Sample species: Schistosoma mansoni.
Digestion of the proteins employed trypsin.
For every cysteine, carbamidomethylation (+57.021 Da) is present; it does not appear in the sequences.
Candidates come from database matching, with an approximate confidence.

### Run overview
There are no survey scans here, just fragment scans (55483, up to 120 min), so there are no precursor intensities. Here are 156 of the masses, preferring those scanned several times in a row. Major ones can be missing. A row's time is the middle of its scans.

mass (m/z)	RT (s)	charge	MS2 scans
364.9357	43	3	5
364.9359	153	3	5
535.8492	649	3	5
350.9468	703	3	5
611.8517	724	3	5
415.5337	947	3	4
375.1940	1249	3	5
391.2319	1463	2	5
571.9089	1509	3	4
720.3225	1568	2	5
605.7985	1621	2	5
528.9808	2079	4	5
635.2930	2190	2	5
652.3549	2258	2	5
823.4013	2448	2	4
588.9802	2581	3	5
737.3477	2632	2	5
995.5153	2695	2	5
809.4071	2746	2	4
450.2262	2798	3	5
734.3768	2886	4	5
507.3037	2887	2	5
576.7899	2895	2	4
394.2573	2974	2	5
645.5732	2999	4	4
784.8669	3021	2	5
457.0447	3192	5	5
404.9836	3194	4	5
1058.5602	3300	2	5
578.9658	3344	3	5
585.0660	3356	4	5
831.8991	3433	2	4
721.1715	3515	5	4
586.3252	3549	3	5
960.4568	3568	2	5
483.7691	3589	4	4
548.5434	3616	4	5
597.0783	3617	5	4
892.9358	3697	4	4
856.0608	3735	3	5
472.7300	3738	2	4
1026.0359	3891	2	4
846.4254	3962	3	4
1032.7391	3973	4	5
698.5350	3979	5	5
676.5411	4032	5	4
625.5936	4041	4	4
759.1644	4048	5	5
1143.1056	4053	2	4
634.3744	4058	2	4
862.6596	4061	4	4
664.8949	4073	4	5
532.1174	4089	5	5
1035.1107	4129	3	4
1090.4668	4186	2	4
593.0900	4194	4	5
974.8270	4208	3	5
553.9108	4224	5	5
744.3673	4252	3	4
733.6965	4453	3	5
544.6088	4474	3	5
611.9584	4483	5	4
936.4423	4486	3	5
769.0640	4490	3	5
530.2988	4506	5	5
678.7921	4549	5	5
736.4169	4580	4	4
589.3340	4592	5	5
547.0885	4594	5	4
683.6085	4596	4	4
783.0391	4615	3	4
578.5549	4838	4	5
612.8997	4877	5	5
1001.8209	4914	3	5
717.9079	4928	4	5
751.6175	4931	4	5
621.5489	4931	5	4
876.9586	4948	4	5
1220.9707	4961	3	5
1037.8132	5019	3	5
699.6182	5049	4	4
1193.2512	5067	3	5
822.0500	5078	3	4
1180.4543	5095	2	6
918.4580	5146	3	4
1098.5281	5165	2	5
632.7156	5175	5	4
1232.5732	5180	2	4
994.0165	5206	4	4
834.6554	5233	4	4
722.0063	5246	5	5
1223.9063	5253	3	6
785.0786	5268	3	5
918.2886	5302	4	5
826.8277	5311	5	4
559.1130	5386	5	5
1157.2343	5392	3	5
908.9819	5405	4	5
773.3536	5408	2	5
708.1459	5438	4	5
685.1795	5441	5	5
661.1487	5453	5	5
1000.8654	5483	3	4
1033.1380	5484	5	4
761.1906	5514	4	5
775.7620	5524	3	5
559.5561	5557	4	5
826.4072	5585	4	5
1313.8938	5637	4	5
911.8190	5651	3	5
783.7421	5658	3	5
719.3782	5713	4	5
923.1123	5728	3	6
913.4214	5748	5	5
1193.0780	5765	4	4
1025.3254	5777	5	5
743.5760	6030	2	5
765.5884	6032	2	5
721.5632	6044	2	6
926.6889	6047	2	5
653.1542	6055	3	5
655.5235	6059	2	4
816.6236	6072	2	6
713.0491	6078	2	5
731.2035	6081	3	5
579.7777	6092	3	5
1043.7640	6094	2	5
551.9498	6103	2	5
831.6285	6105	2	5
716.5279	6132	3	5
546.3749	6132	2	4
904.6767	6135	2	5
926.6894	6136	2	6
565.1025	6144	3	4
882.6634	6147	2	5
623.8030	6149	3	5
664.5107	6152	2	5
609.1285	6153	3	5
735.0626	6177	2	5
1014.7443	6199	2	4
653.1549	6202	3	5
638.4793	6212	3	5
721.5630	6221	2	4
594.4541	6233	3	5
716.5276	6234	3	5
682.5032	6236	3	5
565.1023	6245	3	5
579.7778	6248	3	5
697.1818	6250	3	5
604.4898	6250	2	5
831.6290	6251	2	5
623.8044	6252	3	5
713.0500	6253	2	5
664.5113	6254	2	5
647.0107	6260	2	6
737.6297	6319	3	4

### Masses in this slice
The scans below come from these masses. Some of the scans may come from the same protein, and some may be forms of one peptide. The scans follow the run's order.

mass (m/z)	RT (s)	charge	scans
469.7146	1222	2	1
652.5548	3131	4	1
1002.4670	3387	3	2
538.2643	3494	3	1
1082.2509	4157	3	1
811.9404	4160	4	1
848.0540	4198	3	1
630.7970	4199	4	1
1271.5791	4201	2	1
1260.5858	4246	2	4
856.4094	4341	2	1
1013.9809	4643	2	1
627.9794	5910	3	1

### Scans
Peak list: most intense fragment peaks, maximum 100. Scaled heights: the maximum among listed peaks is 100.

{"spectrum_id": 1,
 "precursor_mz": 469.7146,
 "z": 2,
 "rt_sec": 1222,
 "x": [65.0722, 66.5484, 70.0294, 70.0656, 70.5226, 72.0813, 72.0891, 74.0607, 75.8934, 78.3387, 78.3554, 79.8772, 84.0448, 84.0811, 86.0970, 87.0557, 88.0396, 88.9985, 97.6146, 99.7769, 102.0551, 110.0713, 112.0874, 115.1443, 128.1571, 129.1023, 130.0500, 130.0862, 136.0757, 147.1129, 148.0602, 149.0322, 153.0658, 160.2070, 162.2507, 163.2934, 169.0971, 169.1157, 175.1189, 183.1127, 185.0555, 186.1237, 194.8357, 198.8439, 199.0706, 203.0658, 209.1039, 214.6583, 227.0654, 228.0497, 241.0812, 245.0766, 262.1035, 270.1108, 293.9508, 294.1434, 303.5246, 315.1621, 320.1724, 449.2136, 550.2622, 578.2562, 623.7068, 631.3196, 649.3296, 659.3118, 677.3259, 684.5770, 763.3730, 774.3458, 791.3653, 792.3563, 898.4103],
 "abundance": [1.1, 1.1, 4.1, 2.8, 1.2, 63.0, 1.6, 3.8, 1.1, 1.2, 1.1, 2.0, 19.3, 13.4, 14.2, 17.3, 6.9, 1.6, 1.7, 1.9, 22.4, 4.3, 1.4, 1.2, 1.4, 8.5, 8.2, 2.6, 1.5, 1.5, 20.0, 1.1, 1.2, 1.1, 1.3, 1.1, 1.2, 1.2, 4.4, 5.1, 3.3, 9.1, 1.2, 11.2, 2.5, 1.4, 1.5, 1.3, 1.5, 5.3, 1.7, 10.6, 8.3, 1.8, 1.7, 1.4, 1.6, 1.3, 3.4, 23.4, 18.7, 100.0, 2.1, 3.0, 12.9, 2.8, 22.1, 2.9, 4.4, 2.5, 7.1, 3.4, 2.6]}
Peptide: RYEEVNE, very high, 99%
Interpreted peaks: 578.2562 -> b4 | 72.0813 -> immonium V | 449.2136 -> b3 | 102.0551 -> immonium E | 677.3259 -> b5 | 148.0602 -> y1 | 84.0448 -> immonium E-H2O | 550.2622 -> a4 | 87.0557 -> immonium N | 649.3296 -> a5 | 245.0766 -> y2-NH3 | 262.1035 -> y2 | 130.0500 -> y1-H2O | 791.3653 -> b6 | 763.3730 -> a6 | 320.1724 -> b2 | 659.3118 -> b5-H2O | 774.3458 -> b6-NH3 | 136.0757 -> immonium Y | 112.0874 -> immonium R-NH3

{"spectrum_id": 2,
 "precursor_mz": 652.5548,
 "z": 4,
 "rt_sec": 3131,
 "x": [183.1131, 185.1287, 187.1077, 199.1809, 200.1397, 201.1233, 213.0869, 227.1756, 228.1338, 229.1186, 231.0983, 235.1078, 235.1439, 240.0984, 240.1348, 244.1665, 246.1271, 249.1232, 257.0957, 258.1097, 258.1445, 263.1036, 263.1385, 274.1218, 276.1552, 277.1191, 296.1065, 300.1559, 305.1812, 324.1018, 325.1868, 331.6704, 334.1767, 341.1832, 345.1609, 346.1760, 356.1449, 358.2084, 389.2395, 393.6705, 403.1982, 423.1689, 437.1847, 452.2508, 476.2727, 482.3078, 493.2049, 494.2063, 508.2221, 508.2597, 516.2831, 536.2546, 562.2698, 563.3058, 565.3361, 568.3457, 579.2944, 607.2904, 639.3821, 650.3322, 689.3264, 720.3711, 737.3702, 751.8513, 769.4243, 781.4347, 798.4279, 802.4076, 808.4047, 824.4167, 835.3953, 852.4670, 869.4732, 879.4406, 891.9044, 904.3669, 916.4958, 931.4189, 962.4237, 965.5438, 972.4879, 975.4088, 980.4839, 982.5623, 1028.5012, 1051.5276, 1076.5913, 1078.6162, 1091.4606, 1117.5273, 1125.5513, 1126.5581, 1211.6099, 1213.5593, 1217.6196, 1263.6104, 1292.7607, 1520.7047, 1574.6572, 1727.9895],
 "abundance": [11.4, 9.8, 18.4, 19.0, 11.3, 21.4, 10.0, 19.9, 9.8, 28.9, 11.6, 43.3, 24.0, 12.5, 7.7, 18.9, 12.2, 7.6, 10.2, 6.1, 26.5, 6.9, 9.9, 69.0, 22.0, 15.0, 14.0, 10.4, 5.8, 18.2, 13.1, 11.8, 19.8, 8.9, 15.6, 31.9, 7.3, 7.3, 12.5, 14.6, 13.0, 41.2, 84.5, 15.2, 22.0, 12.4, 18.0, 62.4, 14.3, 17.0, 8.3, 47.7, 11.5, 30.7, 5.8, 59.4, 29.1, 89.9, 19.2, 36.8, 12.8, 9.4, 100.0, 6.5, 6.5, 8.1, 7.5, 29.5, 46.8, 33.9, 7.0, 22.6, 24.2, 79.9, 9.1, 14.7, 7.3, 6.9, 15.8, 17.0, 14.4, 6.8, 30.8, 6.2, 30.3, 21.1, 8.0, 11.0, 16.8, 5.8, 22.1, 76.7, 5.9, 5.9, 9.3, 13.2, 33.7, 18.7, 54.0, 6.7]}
Peptide: LCYVALDFEQEMGTAASSSALEKS, high, 90%
Interpreted peaks: 607.2904 -> b5 | 437.1847 -> b3 | 879.4406 -> y9 | 274.1218 -> b2 | 494.2063 -> CYVA internal | 536.2546 -> b4 | 808.4047 -> y8 | 423.1689 -> CYV internal | 579.2944 -> a5 | 476.2727 -> y4 | 1051.5276 -> y11 | 334.1767 -> YVA internal | 508.2597 -> a4 | 246.1271 -> a2 | 300.1559 -> ALD internal | 720.3711 -> b6 | 835.3953 -> b7

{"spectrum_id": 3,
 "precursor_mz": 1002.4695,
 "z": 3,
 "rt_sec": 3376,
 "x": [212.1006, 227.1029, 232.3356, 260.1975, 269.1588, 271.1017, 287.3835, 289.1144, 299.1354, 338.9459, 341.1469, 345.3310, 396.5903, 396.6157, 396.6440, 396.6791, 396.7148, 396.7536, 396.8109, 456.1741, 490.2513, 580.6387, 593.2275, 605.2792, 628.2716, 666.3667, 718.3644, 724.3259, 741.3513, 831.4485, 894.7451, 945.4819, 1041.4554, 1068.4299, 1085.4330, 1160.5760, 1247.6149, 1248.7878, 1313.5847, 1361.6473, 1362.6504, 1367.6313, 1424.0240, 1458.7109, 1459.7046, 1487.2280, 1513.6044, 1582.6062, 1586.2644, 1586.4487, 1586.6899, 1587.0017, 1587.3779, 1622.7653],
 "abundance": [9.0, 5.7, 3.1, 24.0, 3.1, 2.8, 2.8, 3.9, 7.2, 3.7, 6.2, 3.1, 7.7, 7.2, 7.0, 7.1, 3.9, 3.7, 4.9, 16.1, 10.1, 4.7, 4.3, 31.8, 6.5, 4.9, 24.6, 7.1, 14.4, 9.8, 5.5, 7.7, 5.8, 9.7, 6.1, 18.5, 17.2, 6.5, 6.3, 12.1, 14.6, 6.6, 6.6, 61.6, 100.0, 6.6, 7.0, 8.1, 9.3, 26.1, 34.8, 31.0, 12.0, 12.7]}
Peptide: VSPENDLNNSNSIYPNSSQNLIDDDIK, high, 90%
Interpreted peaks: 1459.7046 -> y13 13C | 1458.7109 -> y13 | 605.2792 -> y5 | 718.3644 -> y6 | 260.1975 -> y2 | 1160.5760 -> y10 | 1247.6149 -> y11 | 456.1741 -> PEND internal | 1362.6504 -> y12 13C | 1361.6473 -> y12 | 490.2513 -> y4 | 831.4485 -> y7 | 299.1354 -> PNS internal | 628.2716 -> PNSSQN internal | 341.1469 -> PEN internal | 289.1144 -> SNS internal

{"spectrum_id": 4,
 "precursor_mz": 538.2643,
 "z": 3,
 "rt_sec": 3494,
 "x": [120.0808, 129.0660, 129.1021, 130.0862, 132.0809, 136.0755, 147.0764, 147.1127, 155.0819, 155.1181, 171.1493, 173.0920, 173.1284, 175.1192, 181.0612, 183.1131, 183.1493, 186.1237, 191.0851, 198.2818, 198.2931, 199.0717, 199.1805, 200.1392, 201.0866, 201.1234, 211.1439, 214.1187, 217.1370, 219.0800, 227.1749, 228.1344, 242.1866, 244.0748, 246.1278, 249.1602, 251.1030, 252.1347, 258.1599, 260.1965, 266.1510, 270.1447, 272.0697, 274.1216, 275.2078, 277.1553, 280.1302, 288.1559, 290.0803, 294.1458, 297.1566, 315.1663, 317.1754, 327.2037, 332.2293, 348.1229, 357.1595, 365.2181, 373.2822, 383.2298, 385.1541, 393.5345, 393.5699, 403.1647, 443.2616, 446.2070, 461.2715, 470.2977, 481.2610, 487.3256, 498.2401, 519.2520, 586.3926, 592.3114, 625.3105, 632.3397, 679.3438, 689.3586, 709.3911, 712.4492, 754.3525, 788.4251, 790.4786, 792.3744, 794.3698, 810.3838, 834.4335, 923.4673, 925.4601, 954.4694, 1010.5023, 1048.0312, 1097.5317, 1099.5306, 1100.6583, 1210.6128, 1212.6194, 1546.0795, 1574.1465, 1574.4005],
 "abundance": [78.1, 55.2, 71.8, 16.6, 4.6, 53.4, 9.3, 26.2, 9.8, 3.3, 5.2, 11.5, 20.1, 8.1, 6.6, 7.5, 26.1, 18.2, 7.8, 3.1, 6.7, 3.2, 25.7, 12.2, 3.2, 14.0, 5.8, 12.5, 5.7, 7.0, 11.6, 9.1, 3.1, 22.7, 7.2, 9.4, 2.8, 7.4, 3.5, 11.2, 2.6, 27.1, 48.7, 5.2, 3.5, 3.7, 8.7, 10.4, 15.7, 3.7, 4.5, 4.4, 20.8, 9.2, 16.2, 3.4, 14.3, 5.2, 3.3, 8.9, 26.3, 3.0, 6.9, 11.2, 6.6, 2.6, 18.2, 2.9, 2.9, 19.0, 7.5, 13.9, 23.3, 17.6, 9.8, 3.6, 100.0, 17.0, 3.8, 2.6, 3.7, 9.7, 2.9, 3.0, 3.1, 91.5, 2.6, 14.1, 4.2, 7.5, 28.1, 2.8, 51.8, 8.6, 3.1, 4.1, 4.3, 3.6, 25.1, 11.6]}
Peptide: ECILSSLMSMEGKK, very high, 99%
Interpreted peaks: 679.3438 -> y6 | 810.3838 -> y7 | 129.1021 -> y1-H2O | 1097.5317 -> y10 | 272.0697 -> b2-H2O | 1010.5023 -> y9 | 270.1447 -> LSS-H2O internal | 385.1541 -> b3-H2O | 147.1127 -> y1 | 461.2715 -> y4 | 592.3114 -> y5 | 130.0862 -> y1-NH3 | 332.2293 -> y3 | 290.0803 -> b2 | 923.4673 -> y8 | 403.1647 -> b3 | 288.1559 -> LSS internal | 498.2401 -> b4-H2O | 443.2616 -> y4-H2O | 297.1566 -> EGK-H2O internal | 315.1663 -> EGK internal | 1210.6128 -> y11 | 275.2078 -> y2 | 348.1229 -> SME internal | 792.3744 -> y7-H2O | 446.2070 -> MEGK internal
Likely also present: EAPIKEGKLDYDGFVNLIK (4+, m/z 538.04): 201.0866 -> b2 | 260.1965 -> y2 | 373.2822 -> y3 | 487.3256 -> y4 | 586.3926 -> y5 | 790.4786 -> y7

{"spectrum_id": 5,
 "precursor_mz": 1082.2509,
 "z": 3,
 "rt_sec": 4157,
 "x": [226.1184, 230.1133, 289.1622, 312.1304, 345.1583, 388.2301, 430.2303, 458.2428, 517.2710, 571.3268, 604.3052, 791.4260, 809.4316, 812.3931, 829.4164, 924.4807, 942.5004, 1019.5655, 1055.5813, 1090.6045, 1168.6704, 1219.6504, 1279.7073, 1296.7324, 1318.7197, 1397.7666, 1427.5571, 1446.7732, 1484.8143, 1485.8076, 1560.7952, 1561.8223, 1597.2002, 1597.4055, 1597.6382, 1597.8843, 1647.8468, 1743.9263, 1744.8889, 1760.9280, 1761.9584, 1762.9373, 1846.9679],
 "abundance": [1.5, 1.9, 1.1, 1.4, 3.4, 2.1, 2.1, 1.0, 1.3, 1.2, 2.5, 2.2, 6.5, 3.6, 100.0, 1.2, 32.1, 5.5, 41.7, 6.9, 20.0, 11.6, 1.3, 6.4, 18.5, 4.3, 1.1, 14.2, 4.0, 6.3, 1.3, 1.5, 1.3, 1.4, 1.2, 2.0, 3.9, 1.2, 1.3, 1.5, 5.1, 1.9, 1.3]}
Peptide: AICILTHPIAEVQNSLSTQIIIPQSEVNR, very high, 99%
Interpreted peaks: 829.4164 -> y7 | 1055.5813 -> y9 | 942.5004 -> y8 | 1168.6704 -> y10 | 1318.7197 -> b12 | 1446.7732 -> b13 | 1219.6504 -> b11 | 1090.6045 -> b10 | 809.4316 -> b7 | 1296.7324 -> y11 | 1485.8076 -> y13 13C | 1019.5655 -> b9 | 1397.7666 -> y12 | 1484.8143 -> y13 | 1647.8468 -> b15 | 812.3931 -> y7-NH3 | 345.1583 -> b3 | 604.3052 -> y5 | 791.4260 -> b7-H2O | 388.2301 -> y3 | 430.2303 -> LSTQ internal | 1597.8843 -> y14 | 230.1133 -> TQ internal | 1760.9280 -> b16 | 226.1184 -> PQ internal | 1560.7952 -> b14 | 1279.7073 -> y11-NH3 | 517.2710 -> y4 | 1743.9263 -> b16-NH3 | 924.4807 -> b17++ | 571.3268 -> b5 | 289.1622 -> y2 | 458.2428 -> b4

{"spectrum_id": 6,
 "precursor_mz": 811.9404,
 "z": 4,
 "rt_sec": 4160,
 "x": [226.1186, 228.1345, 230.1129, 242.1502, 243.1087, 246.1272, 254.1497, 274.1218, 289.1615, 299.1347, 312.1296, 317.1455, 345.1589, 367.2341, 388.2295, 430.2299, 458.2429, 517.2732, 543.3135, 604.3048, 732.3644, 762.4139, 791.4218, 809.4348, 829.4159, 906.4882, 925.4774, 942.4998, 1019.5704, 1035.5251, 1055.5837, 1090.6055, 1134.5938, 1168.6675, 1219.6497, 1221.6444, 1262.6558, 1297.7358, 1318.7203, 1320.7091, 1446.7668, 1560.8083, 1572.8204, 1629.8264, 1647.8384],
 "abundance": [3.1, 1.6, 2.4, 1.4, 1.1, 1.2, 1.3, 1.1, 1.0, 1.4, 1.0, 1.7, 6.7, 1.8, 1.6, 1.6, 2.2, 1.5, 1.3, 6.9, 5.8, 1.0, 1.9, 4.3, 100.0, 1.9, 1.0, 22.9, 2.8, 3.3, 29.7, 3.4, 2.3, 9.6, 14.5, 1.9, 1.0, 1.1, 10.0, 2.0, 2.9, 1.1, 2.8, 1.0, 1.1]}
Same neutral mass as scan 5, at another charge and at about the same time. The peaks in common include that scan's y2, y3, y4, y5, y7, y8, y9 and y10.
Peptide: AICILTHPIAEVQNSLSTQIIIPQSEVNR, very high, 99%
Interpreted peaks: 829.4159 -> y7 | 1055.5837 -> y9 | 942.4998 -> y8 | 1219.6497 -> b11 | 1318.7203 -> b12 | 1168.6675 -> y10 | 604.3048 -> y5 | 345.1589 -> b3 | 732.3644 -> y6 | 809.4348 -> b7 | 1090.6055 -> b10 | 226.1186 -> PQ internal | 1446.7668 -> b13 | 1019.5704 -> b9 | 230.1129 -> TQ internal | 458.2429 -> b4 | 791.4218 -> b7-H2O | 906.4882 -> b8 | 317.1455 -> STQ internal | 430.2299 -> LSTQ internal | 228.1345 -> VQ internal | 388.2295 -> y3 | 517.2732 -> y4 | 242.1502 -> QI internal | 299.1347 -> STQ-H2O internal | 246.1272 -> IC-CO internal | 274.1218 -> IC internal | 243.1087 -> QN internal | 1647.8384 -> b15 | 1560.8083 -> b14 | 925.4774 -> y8-NH3 | 289.1615 -> y2 | 1629.8264 -> b15-H2O

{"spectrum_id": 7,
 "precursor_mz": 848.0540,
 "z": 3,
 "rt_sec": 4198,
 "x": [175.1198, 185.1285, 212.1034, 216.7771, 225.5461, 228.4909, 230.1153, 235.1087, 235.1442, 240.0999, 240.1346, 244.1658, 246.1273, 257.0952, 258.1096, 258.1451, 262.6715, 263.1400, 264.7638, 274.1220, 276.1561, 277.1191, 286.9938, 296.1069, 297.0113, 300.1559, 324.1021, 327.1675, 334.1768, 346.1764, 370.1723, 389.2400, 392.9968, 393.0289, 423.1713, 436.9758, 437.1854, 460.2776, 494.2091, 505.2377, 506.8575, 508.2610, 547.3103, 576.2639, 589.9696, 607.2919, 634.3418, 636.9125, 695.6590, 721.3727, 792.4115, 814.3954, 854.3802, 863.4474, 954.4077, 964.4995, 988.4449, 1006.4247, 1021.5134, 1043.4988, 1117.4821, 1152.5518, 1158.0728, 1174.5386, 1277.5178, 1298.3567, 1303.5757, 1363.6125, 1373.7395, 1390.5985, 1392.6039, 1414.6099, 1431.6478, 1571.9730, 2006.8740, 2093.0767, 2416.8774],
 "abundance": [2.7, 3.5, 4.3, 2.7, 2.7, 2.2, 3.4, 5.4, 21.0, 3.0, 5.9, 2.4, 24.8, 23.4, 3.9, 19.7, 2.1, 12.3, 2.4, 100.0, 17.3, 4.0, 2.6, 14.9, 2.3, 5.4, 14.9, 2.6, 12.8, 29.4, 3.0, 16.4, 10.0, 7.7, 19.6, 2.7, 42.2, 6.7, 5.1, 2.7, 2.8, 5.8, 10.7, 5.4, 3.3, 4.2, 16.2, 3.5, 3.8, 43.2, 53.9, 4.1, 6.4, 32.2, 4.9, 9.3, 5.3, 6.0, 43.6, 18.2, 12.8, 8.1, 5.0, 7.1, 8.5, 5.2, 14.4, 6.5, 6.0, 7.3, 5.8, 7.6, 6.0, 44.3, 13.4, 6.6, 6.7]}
Relative to scan 2, this peptide measures about 65.05 Da lighter. The peaks in common include that scan's b2, b3 and b5.
Peptide: LCYVALDFEQEMGTAASSSALEK with a sodium ion in place of a proton (+21.982 Da) (unlocalised), high, 90%
Interpreted peaks: 274.1220 -> b2 | 792.4115 -> y8 | 1021.5134 -> y11 | 721.3727 -> y7 | 437.1854 -> b3 | 863.4474 -> y9 | 246.1273 -> a2 | 235.1442 -> YV-CO internal | 258.1451 -> y2-H2O | 423.1713 -> CYV internal | 276.1561 -> y2 | 389.2400 -> y3 | 634.3418 -> y6 | 296.1069 -> CY-CO internal | 324.1021 -> CY internal | 1303.5757 -> y13 | 334.1768 -> YVA internal | 263.1400 -> YV internal | 547.3103 -> y5 | 964.4995 -> y10 | 1152.5518 -> y12 | 1414.6099 -> y14-NH3 | 1390.5985 -> b11 | 460.2776 -> y4 | 854.3802 -> y16++ | 1431.6478 -> y14 | 300.1559 -> ALD internal | 494.2091 -> CYVA internal | 212.1034 -> GTA-H2O internal | 607.2919 -> b5 | 277.1191 -> FE internal | 258.1096 -> EQ internal | 185.1285 -> AL internal | 230.1153 -> GTA internal | 240.0999 -> EQ-H2O internal

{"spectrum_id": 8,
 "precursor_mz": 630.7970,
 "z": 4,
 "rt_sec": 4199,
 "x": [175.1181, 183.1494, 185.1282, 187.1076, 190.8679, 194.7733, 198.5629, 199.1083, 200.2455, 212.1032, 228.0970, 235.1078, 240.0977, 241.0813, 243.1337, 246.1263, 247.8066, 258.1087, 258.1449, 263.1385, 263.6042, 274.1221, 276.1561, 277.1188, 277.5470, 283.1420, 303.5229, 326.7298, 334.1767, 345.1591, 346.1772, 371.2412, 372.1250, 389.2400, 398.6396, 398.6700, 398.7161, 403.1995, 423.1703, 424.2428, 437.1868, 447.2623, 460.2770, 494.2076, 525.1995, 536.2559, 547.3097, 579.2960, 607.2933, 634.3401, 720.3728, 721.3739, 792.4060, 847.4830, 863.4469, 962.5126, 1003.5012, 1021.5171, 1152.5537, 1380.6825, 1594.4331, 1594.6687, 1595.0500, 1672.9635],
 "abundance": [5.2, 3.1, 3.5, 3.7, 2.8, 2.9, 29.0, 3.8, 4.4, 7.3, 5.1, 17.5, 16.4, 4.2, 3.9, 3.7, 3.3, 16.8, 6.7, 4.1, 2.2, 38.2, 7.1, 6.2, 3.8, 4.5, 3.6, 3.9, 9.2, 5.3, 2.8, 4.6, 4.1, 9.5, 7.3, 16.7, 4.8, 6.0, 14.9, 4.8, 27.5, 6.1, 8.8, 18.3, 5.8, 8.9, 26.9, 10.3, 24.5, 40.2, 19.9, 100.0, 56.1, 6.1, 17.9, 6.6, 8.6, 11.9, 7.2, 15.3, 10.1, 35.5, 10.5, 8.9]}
Relative to scan 7, this peptide measures about 21.98 Da lighter. Recurring here: that scan's y4, y5, y6, y7, y8, y9, y11 and y12.
Peptide: LCYVALDFEQEMGTAASSSALEK, very high, 99%
Interpreted peaks: 721.3739 -> y7 | 792.4060 -> y8 | 634.3401 -> y6 | 274.1221 -> b2 | 437.1868 -> b3 | 547.3097 -> y5 | 607.2933 -> b5 | 720.3728 -> b6 | 494.2076 -> CYVA internal | 863.4469 -> y9 | 258.1087 -> EQ internal | 240.0977 -> EQ-H2O internal | 423.1703 -> CYV internal | 1021.5171 -> y11 | 579.2960 -> a5 | 389.2400 -> y3 | 334.1767 -> YVA internal | 536.2559 -> b4 | 460.2770 -> y4 | 1003.5012 -> y11-H2O | 1152.5537 -> y12 | 276.1561 -> y2 | 258.1449 -> y2-H2O | 277.1188 -> FE internal | 447.2623 -> YVAL internal | 263.1385 -> YV internal | 243.1337 -> LE internal | 246.1263 -> a2 | 185.1282 -> AL internal

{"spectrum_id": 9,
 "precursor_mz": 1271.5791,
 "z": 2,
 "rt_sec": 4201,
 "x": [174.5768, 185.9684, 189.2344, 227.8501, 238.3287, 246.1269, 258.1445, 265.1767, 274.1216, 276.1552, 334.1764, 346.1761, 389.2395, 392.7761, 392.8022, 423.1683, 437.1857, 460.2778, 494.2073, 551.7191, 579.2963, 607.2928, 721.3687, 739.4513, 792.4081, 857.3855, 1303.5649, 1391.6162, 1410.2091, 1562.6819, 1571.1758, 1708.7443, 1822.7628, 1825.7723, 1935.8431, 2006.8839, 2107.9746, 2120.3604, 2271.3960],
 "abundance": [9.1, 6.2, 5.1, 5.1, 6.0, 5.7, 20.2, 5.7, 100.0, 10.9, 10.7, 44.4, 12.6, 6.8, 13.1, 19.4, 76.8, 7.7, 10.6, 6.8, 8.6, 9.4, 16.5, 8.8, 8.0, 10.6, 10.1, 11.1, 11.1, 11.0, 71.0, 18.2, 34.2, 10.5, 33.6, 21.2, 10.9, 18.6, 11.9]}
The same neutral mass as scan 7, in a different charge state and at about the same time. Shared peaks include that scan's b3, b5, y2, y3, y4, y7, y8 and y13.
Peptide: LCYVALDFEQEMGTAASSSALEK and a sodium ion in place of a proton (+21.982 Da), position not fixed by the fragments, high, 90%
Interpreted peaks: 274.1216 -> b2 | 437.1857 -> b3 | 1822.7628 -> y17 | 1935.8431 -> y18 | 2006.8839 -> y19 | 258.1445 -> y2-H2O | 423.1683 -> CYV internal | 721.3687 -> y7 | 389.2395 -> y3 | 276.1552 -> y2 | 334.1764 -> YVA internal | 494.2073 -> CYVA internal | 1303.5649 -> y13 | 607.2928 -> b5 | 579.2963 -> a5 | 792.4081 -> y8 | 460.2778 -> y4 | 246.1269 -> a2

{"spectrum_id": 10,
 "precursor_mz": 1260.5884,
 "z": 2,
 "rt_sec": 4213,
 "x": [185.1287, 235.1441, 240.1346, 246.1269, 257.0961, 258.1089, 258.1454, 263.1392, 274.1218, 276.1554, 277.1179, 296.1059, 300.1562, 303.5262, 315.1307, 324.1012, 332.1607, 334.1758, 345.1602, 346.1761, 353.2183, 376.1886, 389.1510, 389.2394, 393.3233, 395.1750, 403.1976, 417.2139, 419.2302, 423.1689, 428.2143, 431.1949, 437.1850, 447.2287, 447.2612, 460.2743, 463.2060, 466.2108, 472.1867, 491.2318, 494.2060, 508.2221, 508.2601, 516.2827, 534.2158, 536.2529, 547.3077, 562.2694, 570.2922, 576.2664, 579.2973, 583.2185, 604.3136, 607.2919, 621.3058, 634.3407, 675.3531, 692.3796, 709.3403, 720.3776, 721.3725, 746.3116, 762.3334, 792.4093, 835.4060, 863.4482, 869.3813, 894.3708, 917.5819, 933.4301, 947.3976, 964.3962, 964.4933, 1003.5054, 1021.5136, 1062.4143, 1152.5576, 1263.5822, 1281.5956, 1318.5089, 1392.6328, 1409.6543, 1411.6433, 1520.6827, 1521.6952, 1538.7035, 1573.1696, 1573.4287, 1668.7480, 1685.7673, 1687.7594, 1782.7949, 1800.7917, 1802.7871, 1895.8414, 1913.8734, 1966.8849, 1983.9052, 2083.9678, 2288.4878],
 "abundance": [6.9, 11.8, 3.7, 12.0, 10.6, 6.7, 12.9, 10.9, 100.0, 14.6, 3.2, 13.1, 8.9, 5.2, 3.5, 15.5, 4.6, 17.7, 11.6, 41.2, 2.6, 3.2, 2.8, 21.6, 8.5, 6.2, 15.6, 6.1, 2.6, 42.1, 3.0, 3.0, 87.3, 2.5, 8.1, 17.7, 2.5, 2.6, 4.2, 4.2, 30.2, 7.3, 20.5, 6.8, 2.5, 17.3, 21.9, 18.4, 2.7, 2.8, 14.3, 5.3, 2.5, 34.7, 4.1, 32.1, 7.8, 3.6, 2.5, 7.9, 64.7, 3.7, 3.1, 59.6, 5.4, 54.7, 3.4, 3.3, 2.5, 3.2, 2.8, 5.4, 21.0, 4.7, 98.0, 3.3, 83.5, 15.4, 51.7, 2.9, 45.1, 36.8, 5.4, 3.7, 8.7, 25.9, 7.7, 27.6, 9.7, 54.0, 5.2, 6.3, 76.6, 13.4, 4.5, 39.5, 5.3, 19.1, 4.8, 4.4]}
The same neutral mass as scan 8, in a different charge state and at about the same time. The peaks in common include scan 8's y4, y5, y6, y7, y8, y9, y11 and y12.
Peptide: LCYVALDFEQEMGTAASSSALEK, very high, 99%
Interpreted peaks: 274.1218 -> b2 | 1021.5136 -> y11 | 437.1850 -> b3 | 1152.5576 -> y12 | 1800.7917 -> y17 | 721.3725 -> y7 | 792.4093 -> y8 | 863.4482 -> y9 | 1685.7673 -> y16 | 1281.5956 -> y13 | 1392.6328 -> y14-NH3 | 423.1689 -> CYV internal | 1913.8734 -> y18 | 1409.6543 -> y14 | 607.2919 -> b5 | 634.3407 -> y6 | 494.2060 -> CYVA internal | 1538.7035 -> y15 | 547.3077 -> y5 | 389.2394 -> y3 | 964.4933 -> y10 | 508.2601 -> a4 | 334.1758 -> YVA internal | 460.2743 -> y4 | 536.2529 -> b4 | 324.1012 -> CY internal | 1263.5822 -> y13-H2O | 276.1554 -> y2 | 579.2973 -> a5 | 296.1059 -> CY-CO internal | 258.1454 -> y2-H2O | 246.1269 -> a2 | 235.1441 -> YV-CO internal | 263.1392 -> YV internal | 1668.7480 -> y16-NH3 | 300.1562 -> ALD internal | 447.2612 -> YVAL internal | 720.3776 -> b6 | 185.1287 -> AL internal | 258.1089 -> EQ internal | 835.4060 -> b7 | 2083.9678 -> y20 | 1003.5054 -> y11-H2O | 1520.6827 -> y15-H2O | 692.3796 -> a6 | 376.1886 -> LDF internal | 277.1179 -> FE internal | 389.1510 -> QEM internal | 534.2158 -> FEQE internal

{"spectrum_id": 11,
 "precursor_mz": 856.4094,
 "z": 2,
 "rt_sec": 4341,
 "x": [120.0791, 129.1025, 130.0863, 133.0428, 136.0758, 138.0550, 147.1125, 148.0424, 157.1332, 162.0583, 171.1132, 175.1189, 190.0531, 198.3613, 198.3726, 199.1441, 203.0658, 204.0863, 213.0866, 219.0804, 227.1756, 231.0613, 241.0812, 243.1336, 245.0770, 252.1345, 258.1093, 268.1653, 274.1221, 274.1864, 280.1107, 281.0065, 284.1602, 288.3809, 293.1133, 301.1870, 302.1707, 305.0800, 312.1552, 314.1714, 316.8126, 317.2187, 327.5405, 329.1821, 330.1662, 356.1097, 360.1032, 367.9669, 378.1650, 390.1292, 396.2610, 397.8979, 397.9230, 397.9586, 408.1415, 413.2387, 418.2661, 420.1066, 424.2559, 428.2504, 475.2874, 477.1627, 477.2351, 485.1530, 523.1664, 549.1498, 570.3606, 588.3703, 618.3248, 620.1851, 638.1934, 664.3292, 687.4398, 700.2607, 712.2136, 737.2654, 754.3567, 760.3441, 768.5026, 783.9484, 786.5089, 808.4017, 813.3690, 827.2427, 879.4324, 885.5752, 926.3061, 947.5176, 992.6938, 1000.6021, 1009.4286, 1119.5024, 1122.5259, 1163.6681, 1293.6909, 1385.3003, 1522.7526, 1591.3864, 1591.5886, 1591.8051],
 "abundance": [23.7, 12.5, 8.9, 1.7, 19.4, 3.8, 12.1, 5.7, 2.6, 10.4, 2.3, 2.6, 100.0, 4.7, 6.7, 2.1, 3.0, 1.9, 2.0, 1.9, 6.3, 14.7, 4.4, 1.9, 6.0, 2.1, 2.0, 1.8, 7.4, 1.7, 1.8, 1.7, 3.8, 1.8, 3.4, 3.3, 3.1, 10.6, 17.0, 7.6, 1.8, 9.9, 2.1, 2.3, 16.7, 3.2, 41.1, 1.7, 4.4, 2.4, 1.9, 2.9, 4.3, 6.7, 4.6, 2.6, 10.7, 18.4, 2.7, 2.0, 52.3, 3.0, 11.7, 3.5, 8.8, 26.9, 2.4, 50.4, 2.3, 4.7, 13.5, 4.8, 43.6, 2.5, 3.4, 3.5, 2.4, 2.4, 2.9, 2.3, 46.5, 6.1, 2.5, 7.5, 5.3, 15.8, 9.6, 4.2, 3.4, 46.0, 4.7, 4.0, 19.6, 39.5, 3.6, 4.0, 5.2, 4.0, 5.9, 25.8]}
Peptide: (+42.01)-M(+15.99)DDEYDVVVLGTGLK, very high, 99%
Interpreted peaks: 190.0531 -> b1 | 475.2874 -> y5 | 588.3703 -> y6 | 786.5089 -> y8 | 1000.6021 -> y10 | 687.4398 -> y7 | 360.1032 -> DDE internal | 1163.6681 -> y11 | 549.1498 -> b4 | 136.0758 -> immonium Y | 420.1066 -> b3 | 885.5752 -> y9 | 231.0613 -> DD internal | 129.1025 -> y1-H2O | 147.1125 -> y1 | 477.2351 -> YDVV internal | 418.2661 -> y4 | 305.0800 -> b2 | 162.0583 -> a1 | 317.2187 -> y3 | 926.3061 -> b7 | 130.0863 -> y1-NH3 | 523.1664 -> DDEY internal | 314.1714 -> DVV internal | 827.2427 -> b6 | 245.0770 -> DE internal | 1522.7526 -> y14 | 408.1415 -> DEY internal | 378.1650 -> YDV internal | 241.0812 -> b2-CH4SO | 485.1530 -> b4-CH4SO | 293.1133 -> EY internal | 712.2136 -> b5 | 356.1097 -> b3-CH4SO | 203.0658 -> DD-CO internal | 768.5026 -> y8-H2O | 413.2387 -> DVVV internal | 390.1292 -> DEY-H2O internal | 570.3606 -> y6-H2O | 329.1821 -> LGTG internal | 171.1132 -> LG internal | 199.1441 -> VV internal

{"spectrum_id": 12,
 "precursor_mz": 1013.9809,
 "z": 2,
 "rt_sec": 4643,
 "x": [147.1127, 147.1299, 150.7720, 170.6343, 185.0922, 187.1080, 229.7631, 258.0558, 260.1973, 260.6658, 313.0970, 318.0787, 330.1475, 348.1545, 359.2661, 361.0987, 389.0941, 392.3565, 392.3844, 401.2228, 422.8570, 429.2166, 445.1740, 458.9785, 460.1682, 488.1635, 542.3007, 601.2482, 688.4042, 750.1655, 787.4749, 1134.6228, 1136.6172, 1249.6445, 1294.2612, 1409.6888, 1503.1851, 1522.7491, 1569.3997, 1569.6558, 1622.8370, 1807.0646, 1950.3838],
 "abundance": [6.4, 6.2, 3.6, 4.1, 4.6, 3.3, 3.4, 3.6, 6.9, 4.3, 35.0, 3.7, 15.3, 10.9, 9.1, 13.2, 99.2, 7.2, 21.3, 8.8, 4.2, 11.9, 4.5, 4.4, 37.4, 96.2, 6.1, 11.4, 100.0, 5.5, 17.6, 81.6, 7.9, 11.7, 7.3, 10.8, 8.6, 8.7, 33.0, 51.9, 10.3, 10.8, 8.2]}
Peptide: CNMVICDPSYVPTMVIK, very high, 99%
Interpreted peaks: 688.4042 -> y6 | 389.0941 -> b3-NH3 | 488.1635 -> b4-NH3 | 1134.6228 -> y10 | 787.4749 -> y7 | 330.1475 -> PTM internal | 429.2166 -> VPTM internal | 1249.6445 -> y11 | 601.2482 -> b5-NH3 | 348.1545 -> PSY internal | 1409.6888 -> y12 | 359.2661 -> y3 | 1522.7491 -> y13 | 260.1973 -> y2 | 147.1127 -> y1 | 542.3007 -> PTMVI internal | 185.0922 -> PS internal | 258.0558 -> b2-NH3

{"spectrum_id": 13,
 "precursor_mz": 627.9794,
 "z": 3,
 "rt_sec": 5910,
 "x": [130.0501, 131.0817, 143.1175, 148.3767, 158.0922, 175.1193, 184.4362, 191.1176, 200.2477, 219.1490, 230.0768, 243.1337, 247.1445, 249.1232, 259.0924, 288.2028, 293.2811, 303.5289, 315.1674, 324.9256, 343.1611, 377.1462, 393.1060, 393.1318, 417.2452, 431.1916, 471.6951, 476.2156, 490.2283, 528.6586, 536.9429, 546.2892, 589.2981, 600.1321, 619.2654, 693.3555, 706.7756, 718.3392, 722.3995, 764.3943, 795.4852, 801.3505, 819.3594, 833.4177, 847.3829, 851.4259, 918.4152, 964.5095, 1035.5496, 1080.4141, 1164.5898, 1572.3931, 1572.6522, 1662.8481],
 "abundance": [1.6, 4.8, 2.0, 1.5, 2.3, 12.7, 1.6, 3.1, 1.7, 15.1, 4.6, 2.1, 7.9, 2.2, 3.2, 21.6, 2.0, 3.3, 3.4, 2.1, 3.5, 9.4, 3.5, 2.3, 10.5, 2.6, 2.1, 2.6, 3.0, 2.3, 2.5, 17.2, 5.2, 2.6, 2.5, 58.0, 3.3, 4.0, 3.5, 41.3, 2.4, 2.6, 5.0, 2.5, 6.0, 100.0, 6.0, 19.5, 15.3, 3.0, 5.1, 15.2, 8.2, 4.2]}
Peptide: VFGGDLEEALSAFEELR, very high, 99%
Interpreted peaks: 851.4259 -> y7 | 693.3555 -> y5 | 764.3943 -> y6 | 288.2028 -> y2 | 964.5095 -> y8 | 546.2892 -> y4 | 1035.5496 -> y9 | 219.1490 -> a2 | 175.1193 -> y1 | 417.2452 -> y3 | 377.1462 -> FGGD internal | 247.1445 -> b2 | 847.3829 -> b8 | 918.4152 -> b9 | 589.2981 -> b6 | 1164.5898 -> y10 | 230.0768 -> GGD internal | 718.3392 -> b7 | 343.1611 -> GGDL internal | 259.0924 -> EE internal | 476.2156 -> b5 | 833.4177 -> y7-H2O | 158.0922 -> y1-NH3 | 243.1337 -> LE internal

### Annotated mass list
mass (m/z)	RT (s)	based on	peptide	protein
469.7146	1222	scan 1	RYEEVNE	Rab GDP dissociation inhibitor (G4VC26)
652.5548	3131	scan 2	LCYVALDFEQEMGTAASSSALEKS	Actin-1 (P53470)
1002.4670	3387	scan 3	VSPENDLNNSNSIYPNSSQNLIDDDIK	TLC domain-containing protein (A0A3Q0KQN8)
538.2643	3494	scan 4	ECILSSLMSMEGKK	Rab GDP dissociation inhibitor (G4VC26)
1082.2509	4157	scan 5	AICILTHPIAEVQNSLSTQIIIPQSEVNR	Rab GDP dissociation inhibitor (G4VC26)
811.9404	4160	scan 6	AICILTHPIAEVQNSLSTQIIIPQSEVNR	Rab GDP dissociation inhibitor (G4VC26)
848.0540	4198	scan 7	LCYVALDFEQEMGTAASSSALEK with a sodium ion in place of a proton (+21.982 Da); the site is not settled	Actin-1 (P53470)
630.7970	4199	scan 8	LCYVALDFEQEMGTAASSSALEK	Actin-1 (P53470)
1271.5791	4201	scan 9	LCYVALDFEQEMGTAASSSALEK with a sodium ion in place of a proton (+21.982 Da); the site is not settled	Actin-1 (P53470)
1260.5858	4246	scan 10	LCYVALDFEQEMGTAASSSALEK	Actin-1 (P53470)
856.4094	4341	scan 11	(+42.01)-M(+15.99)DDEYDVVVLGTGLK	Rab GDP dissociation inhibitor (G4VC26)
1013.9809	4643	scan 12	CNMVICDPSYVPTMVIK	Rab GDP dissociation inhibitor (G4VC26)
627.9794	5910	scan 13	VFGGDLEEALSAFEELR	TLC domain-containing protein (A0A3Q0KQN8)

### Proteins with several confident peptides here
- Scans 1, 4, 5, 6, 11 and 12: 5 peptides of Rab GDP dissociation inhibitor (G4VC26). These scans cover residues 1-29, 281-297, 304-332 and 440-446 of its 446 residues.
- Scans 2, 7, 8, 9 and 10: 2 peptides of Actin-1 (P53470). These scans cover residues 217-240 of its 376 residues.
- Scans 3 and 13: 2 peptides of TLC domain-containing protein (A0A3Q0KQN8). These scans cover residues 2-18 and 351-377 of its 382 residues.